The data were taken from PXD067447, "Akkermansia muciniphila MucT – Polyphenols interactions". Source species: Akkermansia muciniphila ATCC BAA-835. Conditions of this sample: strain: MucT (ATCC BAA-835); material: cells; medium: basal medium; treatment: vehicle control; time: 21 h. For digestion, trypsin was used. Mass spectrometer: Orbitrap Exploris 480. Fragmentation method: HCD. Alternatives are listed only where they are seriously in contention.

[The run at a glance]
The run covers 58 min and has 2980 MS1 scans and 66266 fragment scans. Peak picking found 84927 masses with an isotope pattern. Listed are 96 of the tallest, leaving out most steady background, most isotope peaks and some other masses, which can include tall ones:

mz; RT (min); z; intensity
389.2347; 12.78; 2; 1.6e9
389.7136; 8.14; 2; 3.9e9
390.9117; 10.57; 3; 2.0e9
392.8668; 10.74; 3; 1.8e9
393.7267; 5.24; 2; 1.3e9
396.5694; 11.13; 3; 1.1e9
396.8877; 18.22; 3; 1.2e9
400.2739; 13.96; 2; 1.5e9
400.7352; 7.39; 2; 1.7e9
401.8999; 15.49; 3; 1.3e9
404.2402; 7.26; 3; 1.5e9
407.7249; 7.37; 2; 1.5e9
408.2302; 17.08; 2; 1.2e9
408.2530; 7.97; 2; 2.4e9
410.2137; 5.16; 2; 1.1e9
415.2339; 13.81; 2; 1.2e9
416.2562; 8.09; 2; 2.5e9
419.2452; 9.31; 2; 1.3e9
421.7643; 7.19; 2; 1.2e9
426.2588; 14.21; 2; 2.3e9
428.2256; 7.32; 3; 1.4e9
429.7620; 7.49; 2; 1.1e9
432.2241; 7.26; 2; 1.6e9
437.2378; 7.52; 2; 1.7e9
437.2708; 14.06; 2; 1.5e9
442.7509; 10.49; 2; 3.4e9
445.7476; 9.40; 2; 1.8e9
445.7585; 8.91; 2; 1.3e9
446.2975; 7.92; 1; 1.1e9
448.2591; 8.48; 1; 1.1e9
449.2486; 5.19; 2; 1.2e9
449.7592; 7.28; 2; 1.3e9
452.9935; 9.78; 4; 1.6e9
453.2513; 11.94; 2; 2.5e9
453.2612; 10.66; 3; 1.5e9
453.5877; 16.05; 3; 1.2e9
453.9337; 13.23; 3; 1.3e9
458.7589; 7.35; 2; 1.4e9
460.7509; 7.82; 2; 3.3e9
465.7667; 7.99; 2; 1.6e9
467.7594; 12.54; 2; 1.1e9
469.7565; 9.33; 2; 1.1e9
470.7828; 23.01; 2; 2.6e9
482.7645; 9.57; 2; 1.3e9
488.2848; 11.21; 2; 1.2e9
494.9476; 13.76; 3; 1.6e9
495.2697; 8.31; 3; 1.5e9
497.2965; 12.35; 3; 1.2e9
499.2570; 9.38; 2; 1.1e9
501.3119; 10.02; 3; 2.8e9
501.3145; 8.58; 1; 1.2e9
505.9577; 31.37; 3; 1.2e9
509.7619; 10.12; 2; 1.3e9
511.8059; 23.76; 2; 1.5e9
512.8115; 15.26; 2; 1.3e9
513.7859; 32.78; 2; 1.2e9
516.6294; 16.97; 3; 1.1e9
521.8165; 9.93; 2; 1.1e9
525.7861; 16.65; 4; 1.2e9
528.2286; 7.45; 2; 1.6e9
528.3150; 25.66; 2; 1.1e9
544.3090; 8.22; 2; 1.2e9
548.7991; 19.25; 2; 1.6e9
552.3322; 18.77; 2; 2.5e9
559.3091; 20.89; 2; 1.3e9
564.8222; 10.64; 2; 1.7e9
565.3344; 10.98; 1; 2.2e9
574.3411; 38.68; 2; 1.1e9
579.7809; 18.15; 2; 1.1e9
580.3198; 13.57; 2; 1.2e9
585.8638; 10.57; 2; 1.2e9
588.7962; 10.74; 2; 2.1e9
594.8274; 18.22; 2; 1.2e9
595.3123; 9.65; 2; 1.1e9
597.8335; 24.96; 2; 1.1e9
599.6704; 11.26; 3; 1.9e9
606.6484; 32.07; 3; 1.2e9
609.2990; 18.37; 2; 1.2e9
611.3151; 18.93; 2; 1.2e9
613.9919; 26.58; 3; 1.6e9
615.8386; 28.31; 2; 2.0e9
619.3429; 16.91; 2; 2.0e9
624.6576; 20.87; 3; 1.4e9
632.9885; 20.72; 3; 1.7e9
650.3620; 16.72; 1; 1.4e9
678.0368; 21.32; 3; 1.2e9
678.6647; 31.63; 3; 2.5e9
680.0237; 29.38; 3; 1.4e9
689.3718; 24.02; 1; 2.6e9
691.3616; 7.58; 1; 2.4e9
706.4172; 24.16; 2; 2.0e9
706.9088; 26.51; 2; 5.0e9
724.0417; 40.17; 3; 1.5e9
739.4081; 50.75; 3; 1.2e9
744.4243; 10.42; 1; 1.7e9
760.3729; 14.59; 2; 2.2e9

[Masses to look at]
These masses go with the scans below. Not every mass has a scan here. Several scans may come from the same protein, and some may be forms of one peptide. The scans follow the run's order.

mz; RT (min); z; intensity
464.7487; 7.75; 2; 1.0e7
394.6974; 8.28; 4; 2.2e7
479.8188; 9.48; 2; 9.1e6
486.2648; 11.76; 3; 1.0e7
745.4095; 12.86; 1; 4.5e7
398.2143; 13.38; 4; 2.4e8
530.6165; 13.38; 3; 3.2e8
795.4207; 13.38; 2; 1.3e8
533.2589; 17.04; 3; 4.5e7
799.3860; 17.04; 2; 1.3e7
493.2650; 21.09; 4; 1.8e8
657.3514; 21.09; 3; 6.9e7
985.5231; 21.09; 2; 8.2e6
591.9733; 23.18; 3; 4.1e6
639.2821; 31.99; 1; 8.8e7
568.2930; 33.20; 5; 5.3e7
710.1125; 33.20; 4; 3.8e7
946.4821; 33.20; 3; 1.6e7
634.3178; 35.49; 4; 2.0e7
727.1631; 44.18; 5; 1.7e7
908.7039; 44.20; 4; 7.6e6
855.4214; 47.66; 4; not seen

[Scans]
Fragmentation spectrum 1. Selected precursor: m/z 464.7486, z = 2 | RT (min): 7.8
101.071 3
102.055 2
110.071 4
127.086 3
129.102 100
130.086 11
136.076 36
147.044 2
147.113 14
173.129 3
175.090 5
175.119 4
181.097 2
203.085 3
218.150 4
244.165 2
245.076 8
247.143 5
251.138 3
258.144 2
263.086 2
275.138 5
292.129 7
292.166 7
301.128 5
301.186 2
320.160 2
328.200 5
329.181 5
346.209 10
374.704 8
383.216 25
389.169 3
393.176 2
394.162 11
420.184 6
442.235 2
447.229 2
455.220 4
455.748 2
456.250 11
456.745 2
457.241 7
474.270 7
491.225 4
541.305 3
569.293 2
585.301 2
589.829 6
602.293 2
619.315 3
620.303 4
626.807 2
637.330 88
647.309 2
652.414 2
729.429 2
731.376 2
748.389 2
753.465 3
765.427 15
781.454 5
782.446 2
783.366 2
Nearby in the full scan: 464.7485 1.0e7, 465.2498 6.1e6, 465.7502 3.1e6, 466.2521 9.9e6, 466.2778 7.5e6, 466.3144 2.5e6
Assigned peaks: 101.07: imm(Q); 129.10: y(1)-H2O; 130.09: y(1)-NH3; 136.08: imm(Y); 147.11: y(1); 218.15: y(2); 275.14: b(2)-NH3; 292.13: int YQ; 292.17: b(2); 328.20: y(3)-H2O; 329.18: y(3)-NH3; 346.21: y(3); 374.70: y(6)-NH3^2+; 383.22: y(6)^2+; 420.18: int YQQ; 457.24: y(4)-NH3; 474.27: y(4); 491.23: int YQQA; 620.30: y(5)-NH3; 637.33: y(5); 765.43: y(6)
Assignment: YKYQQAK
Estimated confidence: 0.99

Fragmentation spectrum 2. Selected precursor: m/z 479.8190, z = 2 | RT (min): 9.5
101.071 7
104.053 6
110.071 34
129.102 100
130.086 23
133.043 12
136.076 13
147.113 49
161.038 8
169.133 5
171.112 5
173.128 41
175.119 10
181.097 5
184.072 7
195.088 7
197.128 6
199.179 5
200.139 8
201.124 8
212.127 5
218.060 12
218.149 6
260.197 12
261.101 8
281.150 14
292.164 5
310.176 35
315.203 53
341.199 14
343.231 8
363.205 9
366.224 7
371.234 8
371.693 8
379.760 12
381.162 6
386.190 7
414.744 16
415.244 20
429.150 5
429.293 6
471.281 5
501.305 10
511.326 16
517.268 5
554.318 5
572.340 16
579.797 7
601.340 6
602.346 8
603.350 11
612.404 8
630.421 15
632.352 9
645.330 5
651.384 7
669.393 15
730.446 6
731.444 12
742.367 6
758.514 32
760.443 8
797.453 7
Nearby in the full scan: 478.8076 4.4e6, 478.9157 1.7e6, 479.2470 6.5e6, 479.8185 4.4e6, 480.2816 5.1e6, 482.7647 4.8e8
Assigned peaks: 129.10: y(1)-H2O; 130.09: y(1)-NH3; 147.11: y(1); 173.13: a(2); 201.12: b(2); 260.20: y(2); 379.76: y(6)^2+; 429.29: y(7)^2+; 612.40: y(5)-H2O; 630.42: y(5); 758.51: y(6)
Assignment: TVKLKEIK
Estimated confidence: 0.99
Probable co-eluting peptide: GCGAGTPVPAK, 2+, precursor 479.25. Ions: 161.04: b(2); 218.06: b(3); 218.15: y(2); 315.20: y(3); 511.33: y(5); 669.39: y(7); 797.45: y(9)

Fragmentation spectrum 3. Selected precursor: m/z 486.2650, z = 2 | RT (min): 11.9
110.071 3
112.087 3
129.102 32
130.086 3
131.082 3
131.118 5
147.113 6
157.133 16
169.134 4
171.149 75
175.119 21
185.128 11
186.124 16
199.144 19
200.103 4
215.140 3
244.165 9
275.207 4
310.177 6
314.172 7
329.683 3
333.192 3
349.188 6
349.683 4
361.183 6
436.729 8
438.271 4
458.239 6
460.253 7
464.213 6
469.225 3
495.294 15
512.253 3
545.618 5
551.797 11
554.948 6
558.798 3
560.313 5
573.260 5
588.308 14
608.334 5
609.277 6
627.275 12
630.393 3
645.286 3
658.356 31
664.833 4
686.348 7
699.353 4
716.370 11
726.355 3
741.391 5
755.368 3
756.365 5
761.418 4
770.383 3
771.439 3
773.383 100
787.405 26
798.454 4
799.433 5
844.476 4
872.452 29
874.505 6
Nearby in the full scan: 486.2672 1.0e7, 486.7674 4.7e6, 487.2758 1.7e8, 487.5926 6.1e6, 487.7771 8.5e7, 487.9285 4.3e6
Assigned peaks: 129.10: y(1)-H2O; 130.09: y(1)-NH3; 147.11: y(1); 171.15: a(2); 186.12: int GK; 199.14: b(2); 310.18: y(2); 314.17: b(3); 329.68: y(5)^2+; 349.19: int YGK; 436.73: y(7)^2+; 438.27: y(3); 464.21: int DYGK; 495.29: y(4); 512.25: int YGKY; 658.36: y(5); 755.37: y(6)-H2O; 773.38: y(6); 872.45: y(7)
Assignment: VVDYGKYK
Estimated confidence: 0.99

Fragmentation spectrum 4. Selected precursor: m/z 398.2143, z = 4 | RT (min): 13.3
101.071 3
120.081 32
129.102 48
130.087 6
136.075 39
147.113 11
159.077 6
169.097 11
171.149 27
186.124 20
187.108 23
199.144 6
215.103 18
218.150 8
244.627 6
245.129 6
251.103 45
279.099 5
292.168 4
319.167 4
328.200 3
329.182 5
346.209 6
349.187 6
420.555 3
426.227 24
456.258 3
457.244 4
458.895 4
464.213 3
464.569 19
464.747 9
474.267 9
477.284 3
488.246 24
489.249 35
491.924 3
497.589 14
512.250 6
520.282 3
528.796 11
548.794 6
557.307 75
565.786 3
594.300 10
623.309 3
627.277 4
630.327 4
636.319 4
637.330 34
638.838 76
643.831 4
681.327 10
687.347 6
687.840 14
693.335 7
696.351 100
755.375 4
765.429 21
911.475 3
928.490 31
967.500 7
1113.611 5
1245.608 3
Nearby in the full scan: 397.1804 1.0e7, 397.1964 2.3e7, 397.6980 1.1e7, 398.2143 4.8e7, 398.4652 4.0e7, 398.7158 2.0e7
Compared with scan 3, this peptide measures about 618.31 Da heavier. Shared peaks include that scan's b(2) and y(1). Shifted by that mass, divided by the ion's charge: scan 3's y(2) to 928.49 (y(7) here), y(4) to 1113.61 (y(9) here), y(5)^2+ to 638.84 (y(10)^2+ here).
Assigned peaks: 101.07: imm(Q); 129.10: y(1)-H2O; 130.09: y(1)-NH3; 136.08: imm(Y); 147.11: y(1); 171.15: a(2); 186.12: int GK; 187.11: int VD-CO; 199.14: b(2); 215.10: int VD; 218.15: y(2); 251.10: int DY-CO; 279.10: int DY; 292.17: int KY; 319.17: y(5)^2+; 328.20: y(3)-H2O; 329.18: y(3)-NH3; 346.21: y(3); 349.19: int YGK; 426.23: y(10)^3+; 456.26: y(4)-H2O; 457.24: y(4)-NH3; 464.21: int DYGK; 464.57: y(11)^3+; 464.75: y(7)^2+; 474.27: y(4); 477.28: int GKYK; 497.59: y(12)^3+; 512.25: int YGKY; 520.28: y(8)-NH3^2+; 528.80: y(8)^2+; 548.79: y(9)-NH3^2+; 557.31: y(9)^2+; 630.33: y(10)-NH3^2+; 637.33: y(5); 638.84: y(10)^2+; 687.35: y(11)-H2O^2+; 687.84: y(11)-NH3^2+; 696.35: y(11)^2+; 765.43: y(6); 928.49: y(7); 1113.61: y(9)
Assignment: VVDYGKYKYQQAK
Estimated confidence: 0.99

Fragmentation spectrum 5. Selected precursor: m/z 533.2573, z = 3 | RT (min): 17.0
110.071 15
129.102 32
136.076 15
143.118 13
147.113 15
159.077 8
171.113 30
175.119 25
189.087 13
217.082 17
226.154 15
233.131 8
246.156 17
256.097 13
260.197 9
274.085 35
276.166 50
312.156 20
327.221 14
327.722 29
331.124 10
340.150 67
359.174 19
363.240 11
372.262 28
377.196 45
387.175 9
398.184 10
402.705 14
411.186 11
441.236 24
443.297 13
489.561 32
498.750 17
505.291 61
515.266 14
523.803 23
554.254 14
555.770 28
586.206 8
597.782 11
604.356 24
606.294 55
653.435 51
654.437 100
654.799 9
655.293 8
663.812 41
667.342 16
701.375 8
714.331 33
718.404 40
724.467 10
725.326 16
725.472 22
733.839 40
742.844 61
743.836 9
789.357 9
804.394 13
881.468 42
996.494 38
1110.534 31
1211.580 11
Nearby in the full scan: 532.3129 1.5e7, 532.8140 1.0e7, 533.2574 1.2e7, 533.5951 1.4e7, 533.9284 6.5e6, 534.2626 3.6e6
Assigned peaks: 136.08: imm(Y); 143.12: a(2); 159.08: int GT; 171.11: b(2); 175.12: y(1); 189.09: int TD-CO; 217.08: int TD; 246.16: y(2); 331.12: int DTN; 377.20: y(3); 441.24: y(7)^2+; 498.75: y(8)^2+; 505.29: y(4); 555.77: y(9)^2+; 597.78: y(10)-NH3^2+; 604.36: y(5); 606.29: y(10)^2+; 654.80: y(11)-H2O^2+; 655.29: y(11)-NH3^2+; 663.81: y(11)^2+; 701.38: y(6)-NH3; 714.33: y(12)^2+; 718.40: y(6); 733.84: y(13)-H2O^2+; 742.84: y(13)^2+; 881.47: y(7); 996.49: y(8); 1110.53: y(9); 1211.58: y(10)
Assignment: IGTDTNDYNVKMAR
Estimated confidence: 0.90

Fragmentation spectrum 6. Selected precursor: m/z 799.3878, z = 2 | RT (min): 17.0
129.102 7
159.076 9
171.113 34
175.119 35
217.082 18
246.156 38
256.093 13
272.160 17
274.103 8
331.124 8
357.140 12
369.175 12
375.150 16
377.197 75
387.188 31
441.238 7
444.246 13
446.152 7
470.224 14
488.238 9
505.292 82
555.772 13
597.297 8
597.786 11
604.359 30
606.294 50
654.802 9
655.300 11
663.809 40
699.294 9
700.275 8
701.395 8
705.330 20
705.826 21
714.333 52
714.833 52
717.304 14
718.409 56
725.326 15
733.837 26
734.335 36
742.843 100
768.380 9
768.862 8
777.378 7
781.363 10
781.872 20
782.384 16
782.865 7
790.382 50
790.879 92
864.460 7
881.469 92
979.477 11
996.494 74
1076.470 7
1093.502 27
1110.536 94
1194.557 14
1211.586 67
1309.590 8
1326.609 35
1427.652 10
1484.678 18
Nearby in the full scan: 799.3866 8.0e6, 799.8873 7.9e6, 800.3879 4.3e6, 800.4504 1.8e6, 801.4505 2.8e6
Same neutral mass as scan 5, at another charge and at about the same time. Shared peaks include that scan's y(8), y(9), y(9)^2+, y(10), y(10)^2+, y(11)^2+, y(12)^2+ and y(13)^2+.
Assigned peaks: 159.08: int GT; 171.11: b(2); 175.12: y(1); 217.08: int TD; 246.16: y(2); 256.09: int GTD-H2O; 272.16: b(3); 274.10: int GTD; 331.12: int DTN; 369.18: b(4)-H2O; 375.15: int GTDT; 377.20: y(3); 387.19: b(4); 441.24: y(7)^2+; 446.15: int DTND; 470.22: b(5)-H2O; 488.24: b(5); 505.29: y(4); 555.77: y(9)^2+; 597.79: y(10)-NH3^2+; 604.36: y(5); 606.29: y(10)^2+; 654.80: y(11)-H2O^2+; 655.30: y(11)-NH3^2+; 663.81: y(11)^2+; 699.29: b(7)-H2O; 700.28: b(7)-NH3; 705.33: y(12)-H2O^2+; 705.83: y(12)-NH3^2+; 714.33: y(12)^2+; 714.83: y(12)^2+ isotope; 717.30: b(7); 718.41: y(6); 733.84: y(13)-H2O^2+; 734.34: y(13)-NH3^2+; 742.84: y(13)^2+; 790.38: precursor-H2O^2+; 790.88: precursor-NH3^2+; 881.47: y(7); 996.49: y(8); 1093.50: y(9)-NH3; 1110.54: y(9); 1194.56: y(10)-NH3; 1211.59: y(10); 1309.59: y(11)-NH3; 1326.61: y(11); 1427.65: y(12); 1484.68: y(13)
Assignment: IGTDTNDYNVKMAR
Estimated confidence: 0.99

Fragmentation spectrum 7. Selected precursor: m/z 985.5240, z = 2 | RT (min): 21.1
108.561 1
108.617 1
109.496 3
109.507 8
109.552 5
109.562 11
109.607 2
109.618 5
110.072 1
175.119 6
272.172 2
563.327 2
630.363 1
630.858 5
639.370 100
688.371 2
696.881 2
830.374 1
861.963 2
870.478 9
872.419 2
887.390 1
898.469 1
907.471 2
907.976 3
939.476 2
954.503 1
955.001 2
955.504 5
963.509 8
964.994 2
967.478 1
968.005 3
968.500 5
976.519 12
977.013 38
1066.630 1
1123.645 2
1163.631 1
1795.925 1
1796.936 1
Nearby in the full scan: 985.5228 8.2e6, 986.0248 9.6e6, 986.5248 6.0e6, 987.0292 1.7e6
Assigned peaks: 110.07: imm(H); 175.12: y(1); 563.33: y(4); 630.86: y(10)-NH3^2+; 639.37: y(10)^2+; 688.37: y(11)-NH3^2+; 696.88: y(11)^2+; 830.37: b(7); 861.96: y(14)-NH3^2+; 870.48: y(14)^2+; 887.39: b(8); 898.47: b(15)^2+; 976.52: precursor-H2O^2+; 977.01: precursor-NH3^2+; 1066.63: y(8)-NH3; 1123.65: y(9)-NH3; 1795.93: b(15); 1796.94: b(15) isotope
Assignment: TESFLDHGHKVRFQLR
Estimated confidence: 0.90

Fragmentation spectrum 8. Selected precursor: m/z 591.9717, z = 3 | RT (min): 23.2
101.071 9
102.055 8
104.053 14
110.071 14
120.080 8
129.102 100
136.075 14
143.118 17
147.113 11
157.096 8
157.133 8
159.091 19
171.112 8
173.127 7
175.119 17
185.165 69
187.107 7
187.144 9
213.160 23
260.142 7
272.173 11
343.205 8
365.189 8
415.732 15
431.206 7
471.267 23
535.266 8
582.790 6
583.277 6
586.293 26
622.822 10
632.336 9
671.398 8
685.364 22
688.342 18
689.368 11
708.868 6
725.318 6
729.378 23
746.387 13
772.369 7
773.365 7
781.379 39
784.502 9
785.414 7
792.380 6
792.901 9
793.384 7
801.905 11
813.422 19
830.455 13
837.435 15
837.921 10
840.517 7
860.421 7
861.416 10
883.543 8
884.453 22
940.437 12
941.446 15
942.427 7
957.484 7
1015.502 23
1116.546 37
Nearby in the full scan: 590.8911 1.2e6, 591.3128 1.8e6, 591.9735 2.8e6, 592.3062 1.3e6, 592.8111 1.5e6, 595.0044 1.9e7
Assigned peaks: 101.07: imm(Q); 104.05: imm(M); 175.12: y(1); 185.17: a(2); 213.16: b(2); 260.14: int MK; 272.17: y(2); 343.21: y(3); 471.27: y(4); 586.29: y(5); 622.82: y(11)^2+; 685.36: y(6); 688.34: y(12)^2+; 772.37: y(14)-H2O^2+; 781.38: y(14)^2+; 813.42: y(7); 837.92: y(15)^2+; 884.45: y(8); 1015.50: y(9); 1116.55: y(10)
Assignment: VIADMKTMAQVDQAPR
Estimated confidence: 0.99

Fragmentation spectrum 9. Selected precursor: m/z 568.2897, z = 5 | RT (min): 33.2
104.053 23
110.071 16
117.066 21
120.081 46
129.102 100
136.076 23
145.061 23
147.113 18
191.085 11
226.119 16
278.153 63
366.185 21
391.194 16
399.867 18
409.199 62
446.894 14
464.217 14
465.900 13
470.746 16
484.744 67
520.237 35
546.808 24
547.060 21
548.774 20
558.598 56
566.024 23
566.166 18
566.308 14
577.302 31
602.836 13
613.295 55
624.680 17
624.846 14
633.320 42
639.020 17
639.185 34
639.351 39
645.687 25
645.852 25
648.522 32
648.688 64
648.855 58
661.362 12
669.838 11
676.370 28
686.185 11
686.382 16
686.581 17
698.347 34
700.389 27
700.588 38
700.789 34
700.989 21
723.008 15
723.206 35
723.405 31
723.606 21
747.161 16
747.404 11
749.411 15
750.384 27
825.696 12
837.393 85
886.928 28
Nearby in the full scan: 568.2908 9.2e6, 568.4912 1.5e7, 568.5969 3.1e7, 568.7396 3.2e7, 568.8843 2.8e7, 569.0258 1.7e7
Assigned peaks: 104.05: imm(M); 110.07: imm(H); 120.08: imm(F); 129.10: y(1)-H2O; 136.08: imm(Y); 147.11: y(1); 278.15: y(2); 366.19: b(9)^3+; 409.20: b(10)^3+; 446.89: b(11)^3+; 464.22: y(4); 465.90: b(12)^3+; 484.74: b(8)^2+; 548.77: b(9)^2+; 558.60: b(14)^3+; 577.30: y(5); 613.30: b(10)^2+; 669.84: b(11)^2+; 676.37: y(6); 698.35: b(12)^2+; 750.38: y(13)^2+; 837.39: b(14)^2+; 886.93: b(15)^2+
Assignment: FRGRENAHQELGYDVFNKVIADMK
Estimated confidence: 0.99

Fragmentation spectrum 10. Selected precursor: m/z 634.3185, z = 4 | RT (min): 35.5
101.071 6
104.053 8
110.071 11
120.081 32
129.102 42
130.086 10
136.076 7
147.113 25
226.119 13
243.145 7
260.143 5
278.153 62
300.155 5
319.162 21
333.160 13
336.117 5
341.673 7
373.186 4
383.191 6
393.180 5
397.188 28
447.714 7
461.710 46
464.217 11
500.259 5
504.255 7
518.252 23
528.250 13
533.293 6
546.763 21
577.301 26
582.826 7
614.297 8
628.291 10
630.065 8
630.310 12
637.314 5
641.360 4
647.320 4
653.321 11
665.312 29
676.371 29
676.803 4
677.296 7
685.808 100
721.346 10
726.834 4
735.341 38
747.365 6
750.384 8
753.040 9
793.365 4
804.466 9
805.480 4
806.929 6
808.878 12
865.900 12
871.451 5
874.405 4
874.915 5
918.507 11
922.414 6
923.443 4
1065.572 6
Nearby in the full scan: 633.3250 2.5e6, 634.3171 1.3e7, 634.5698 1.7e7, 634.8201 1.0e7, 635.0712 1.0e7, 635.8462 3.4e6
Compared with scan 9, the neutral mass is about 303.17 Da lighter. Recurring here: scan 9's y(1), y(2), y(4), y(5), y(6) and y(13)^2+. Moved by the same mass, divided by the ion's charge: that scan's b(8)^2+ to 333.16 (b(6)^2+ here), b(9)^2+ to 397.19 (b(7)^2+ here), b(10)^2+ to 461.71 (b(8)^2+ here), b(11)^2+ to 518.25 (b(9)^2+ here), b(12)^2+ to 546.76 (b(10)^2+ here).
Assigned peaks: 101.07: imm(Q); 104.05: imm(M); 110.07: imm(H); 120.08: imm(F); 129.10: y(1)-H2O; 130.09: y(1)-NH3; 136.08: imm(Y); 147.11: y(1); 243.15: int NK; 260.14: y(2)-H2O; 278.15: y(2); 300.16: int ELG; 333.16: b(6)^2+; 336.12: int GYD; 393.18: y(3); 397.19: b(7)^2+; 461.71: b(8)^2+; 464.22: y(4); 500.26: a(5); 518.25: b(9)^2+; 528.25: b(5); 533.29: y(9)^2+; 546.76: b(10)^2+; 577.30: y(5); 582.83: y(10)^2+; 628.29: b(11)^2+; 630.07: precursor-NH3^4+; 630.31: precursor-NH3^4+ isotope; 637.31: a(6); 653.32: b(17)^3+; 665.31: b(6); 676.37: y(6); 676.80: b(12)-H2O^2+; 677.30: b(12)-NH3^2+; 685.81: b(12)^2+; 726.83: b(13)-NH3^2+; 735.34: b(13)^2+; 750.38: y(13)^2+; 753.04: b(20)^3+; 793.37: b(7); 804.47: y(7); 806.93: y(14)^2+; 808.88: b(14)^2+; 865.90: b(15)^2+; 871.45: y(15)^2+; 918.51: y(8); 922.41: b(8); 1065.57: y(9)
Assignment: GRENAHQELGYDVFNKVIADMK
Estimated confidence: 0.99

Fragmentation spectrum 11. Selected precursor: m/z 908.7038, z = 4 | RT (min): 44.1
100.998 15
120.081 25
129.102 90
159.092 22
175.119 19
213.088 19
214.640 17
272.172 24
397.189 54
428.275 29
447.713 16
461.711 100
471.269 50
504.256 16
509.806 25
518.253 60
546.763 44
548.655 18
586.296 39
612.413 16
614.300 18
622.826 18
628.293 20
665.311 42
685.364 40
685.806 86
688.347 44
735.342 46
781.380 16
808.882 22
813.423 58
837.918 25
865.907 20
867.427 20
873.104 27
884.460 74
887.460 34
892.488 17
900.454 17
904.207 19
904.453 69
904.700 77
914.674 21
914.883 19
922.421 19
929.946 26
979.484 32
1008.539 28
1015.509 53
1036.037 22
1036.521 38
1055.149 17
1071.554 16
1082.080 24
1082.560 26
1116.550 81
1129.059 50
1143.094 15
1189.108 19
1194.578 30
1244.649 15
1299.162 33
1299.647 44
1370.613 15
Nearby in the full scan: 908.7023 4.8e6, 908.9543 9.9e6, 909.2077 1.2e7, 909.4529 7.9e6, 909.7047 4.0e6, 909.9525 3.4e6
Against scan 10, this peptide measures about 1097.54 Da heavier. Recurring here: scan 10's b(8)^2+, b(9)^2+, b(10)^2+, b(11)^2+, b(12)^2+, b(13)^2+, b(14)^2+ and b(15)^2+. Shifted by that mass, divided by the ion's charge: scan 10's y(1) to 1244.65 (y(11) here), y(13)^2+ to 1299.16 (y(23)^2+ here).
Assigned peaks: 120.08: imm(F); 175.12: y(1); 272.17: y(2); 397.19: b(7)^2+; 461.71: b(8)^2+; 471.27: y(4); 518.25: b(9)^2+; 546.76: b(10)^2+; 586.30: y(5); 622.83: y(11)^2+; 628.29: b(11)^2+; 665.31: b(6); 685.36: y(6); 685.81: b(12)^2+; 688.35: y(12)^2+; 735.34: b(13)^2+; 781.38: y(14)^2+; 808.88: b(14)^2+; 813.42: y(7); 837.92: y(15)^2+; 865.91: b(15)^2+; 867.43: y(8)-NH3; 873.10: b(23)^3+; 884.46: y(8); 887.46: y(16)^2+; 904.21: precursor-H2O^4+; 904.45: precursor-NH3^4+; 904.70: precursor-NH3^4+ isotope; 922.42: b(8); 929.95: b(16)^2+; 979.48: b(17)^2+; 1008.54: y(18)^2+; 1015.51: y(9); 1036.04: b(18)^2+; 1071.55: b(19)^2+; 1116.55: y(10); 1129.06: b(20)^2+; 1189.11: y(21)^2+; 1194.58: b(21)^2+; 1244.65: y(11); 1299.16: y(23)^2+; 1370.61: b(12)
Assignment: GRENAHQELGYDVFNKVIADMKTMAQVDQAPR
Estimated confidence: 0.99

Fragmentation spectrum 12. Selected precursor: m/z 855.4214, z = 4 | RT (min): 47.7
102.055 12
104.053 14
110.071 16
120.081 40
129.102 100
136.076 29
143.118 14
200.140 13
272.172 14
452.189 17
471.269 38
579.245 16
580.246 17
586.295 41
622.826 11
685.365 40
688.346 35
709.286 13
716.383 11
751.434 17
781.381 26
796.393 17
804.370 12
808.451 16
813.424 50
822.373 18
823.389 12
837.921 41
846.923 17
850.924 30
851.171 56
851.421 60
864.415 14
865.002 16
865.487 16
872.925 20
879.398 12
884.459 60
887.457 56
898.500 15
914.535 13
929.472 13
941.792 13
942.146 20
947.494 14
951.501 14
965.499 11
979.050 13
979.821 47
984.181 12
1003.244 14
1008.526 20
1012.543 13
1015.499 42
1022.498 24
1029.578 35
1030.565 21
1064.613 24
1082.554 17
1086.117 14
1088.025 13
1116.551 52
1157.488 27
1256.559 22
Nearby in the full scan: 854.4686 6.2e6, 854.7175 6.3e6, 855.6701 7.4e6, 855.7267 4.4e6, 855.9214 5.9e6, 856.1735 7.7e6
Relative to scan 11, the neutral mass is about 213.13 Da lighter. Shared peaks include scan 11's y(9), y(10), y(11)^2+, y(12)^2+, y(14)^2+, y(15)^2+, y(16)^2+ and y(18)^2+. Shifted by that mass, divided by the ion's charge: scan 11's b(6) to 452.19 (b(4) here), b(8) to 709.29 (b(6) here), b(12) to 1157.49 (b(10) here), b(12)^2+ to 579.25 (b(10)^2+ here), b(16)^2+ to 823.39 (b(14)^2+ here).
Assigned peaks: 102.06: a(1); 104.05: imm(M); 110.07: imm(H); 120.08: imm(F); 136.08: imm(Y); 272.17: y(2); 452.19: b(4); 471.27: y(4); 579.25: b(10)^2+; 580.25: b(5); 586.30: y(5); 622.83: y(11)^2+; 685.37: y(6); 688.35: y(12)^2+; 709.29: b(6); 781.38: y(14)^2+; 796.39: y(7)-NH3; 804.37: b(7)-H2O; 813.42: y(7); 822.37: b(7); 823.39: b(14)^2+; 837.92: y(15)^2+; 850.92: precursor-H2O^4+; 851.17: precursor-NH3^4+; 851.42: precursor-NH3^4+ isotope; 864.42: b(15)-NH3^2+; 872.93: b(15)^2+; 879.40: b(8); 884.46: y(8); 887.46: y(16)^2+; 929.47: b(16)^2+; 951.50: y(17)^2+; 1008.53: y(18)^2+; 1015.50: y(9); 1022.50: b(18)^2+; 1088.03: b(19)^2+; 1116.55: y(10); 1157.49: b(10); 1256.56: b(11)
Assignment: ENAHQELGYDVFNKVIADMKTMAQVDQAPR
Estimated confidence: 0.99

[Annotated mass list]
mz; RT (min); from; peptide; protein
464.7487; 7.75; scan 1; YKYQQAK; infC
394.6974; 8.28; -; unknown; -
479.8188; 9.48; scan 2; TVKLKEIK; infC
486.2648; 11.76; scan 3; VVDYGKYK; infC
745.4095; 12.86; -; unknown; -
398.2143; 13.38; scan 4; VVDYGKYKYQQAK; infC
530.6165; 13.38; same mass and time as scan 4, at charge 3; VVDYGKYKYQQAK; infC
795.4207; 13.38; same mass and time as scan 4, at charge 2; VVDYGKYKYQQAK; infC
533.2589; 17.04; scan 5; IGTDTNDYNVKMAR; infC
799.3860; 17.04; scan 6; IGTDTNDYNVKMAR; infC
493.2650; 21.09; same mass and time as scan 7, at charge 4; TESFLDHGHKVRFQLR; infC
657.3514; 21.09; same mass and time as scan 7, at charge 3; TESFLDHGHKVRFQLR; infC
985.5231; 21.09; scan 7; TESFLDHGHKVRFQLR; infC
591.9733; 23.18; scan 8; VIADMKTMAQVDQAPR; infC
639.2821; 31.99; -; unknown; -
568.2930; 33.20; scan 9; FRGRENAHQELGYDVFNKVIADMK; infC
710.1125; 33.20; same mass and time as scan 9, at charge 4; FRGRENAHQELGYDVFNKVIADMK; infC
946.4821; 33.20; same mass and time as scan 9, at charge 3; FRGRENAHQELGYDVFNKVIADMK; infC
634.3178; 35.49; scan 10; GRENAHQELGYDVFNKVIADMK; infC
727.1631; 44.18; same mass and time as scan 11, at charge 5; GRENAHQELGYDVFNKVIADMKTMAQVDQAPR; infC
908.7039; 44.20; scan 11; GRENAHQELGYDVFNKVIADMKTMAQVDQAPR; infC
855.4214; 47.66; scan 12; ENAHQELGYDVFNKVIADMKTMAQVDQAPR; infC

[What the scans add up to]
- Scans 1, 2, 3, 4, 5, 6, 7, 8, 9, 10, 11 and 12: 11 peptides of Translation initiation factor IF-3 (infC, B2UMJ5). These scans cover residues 75-87, 96-103 and 106-169 of its 212 residues.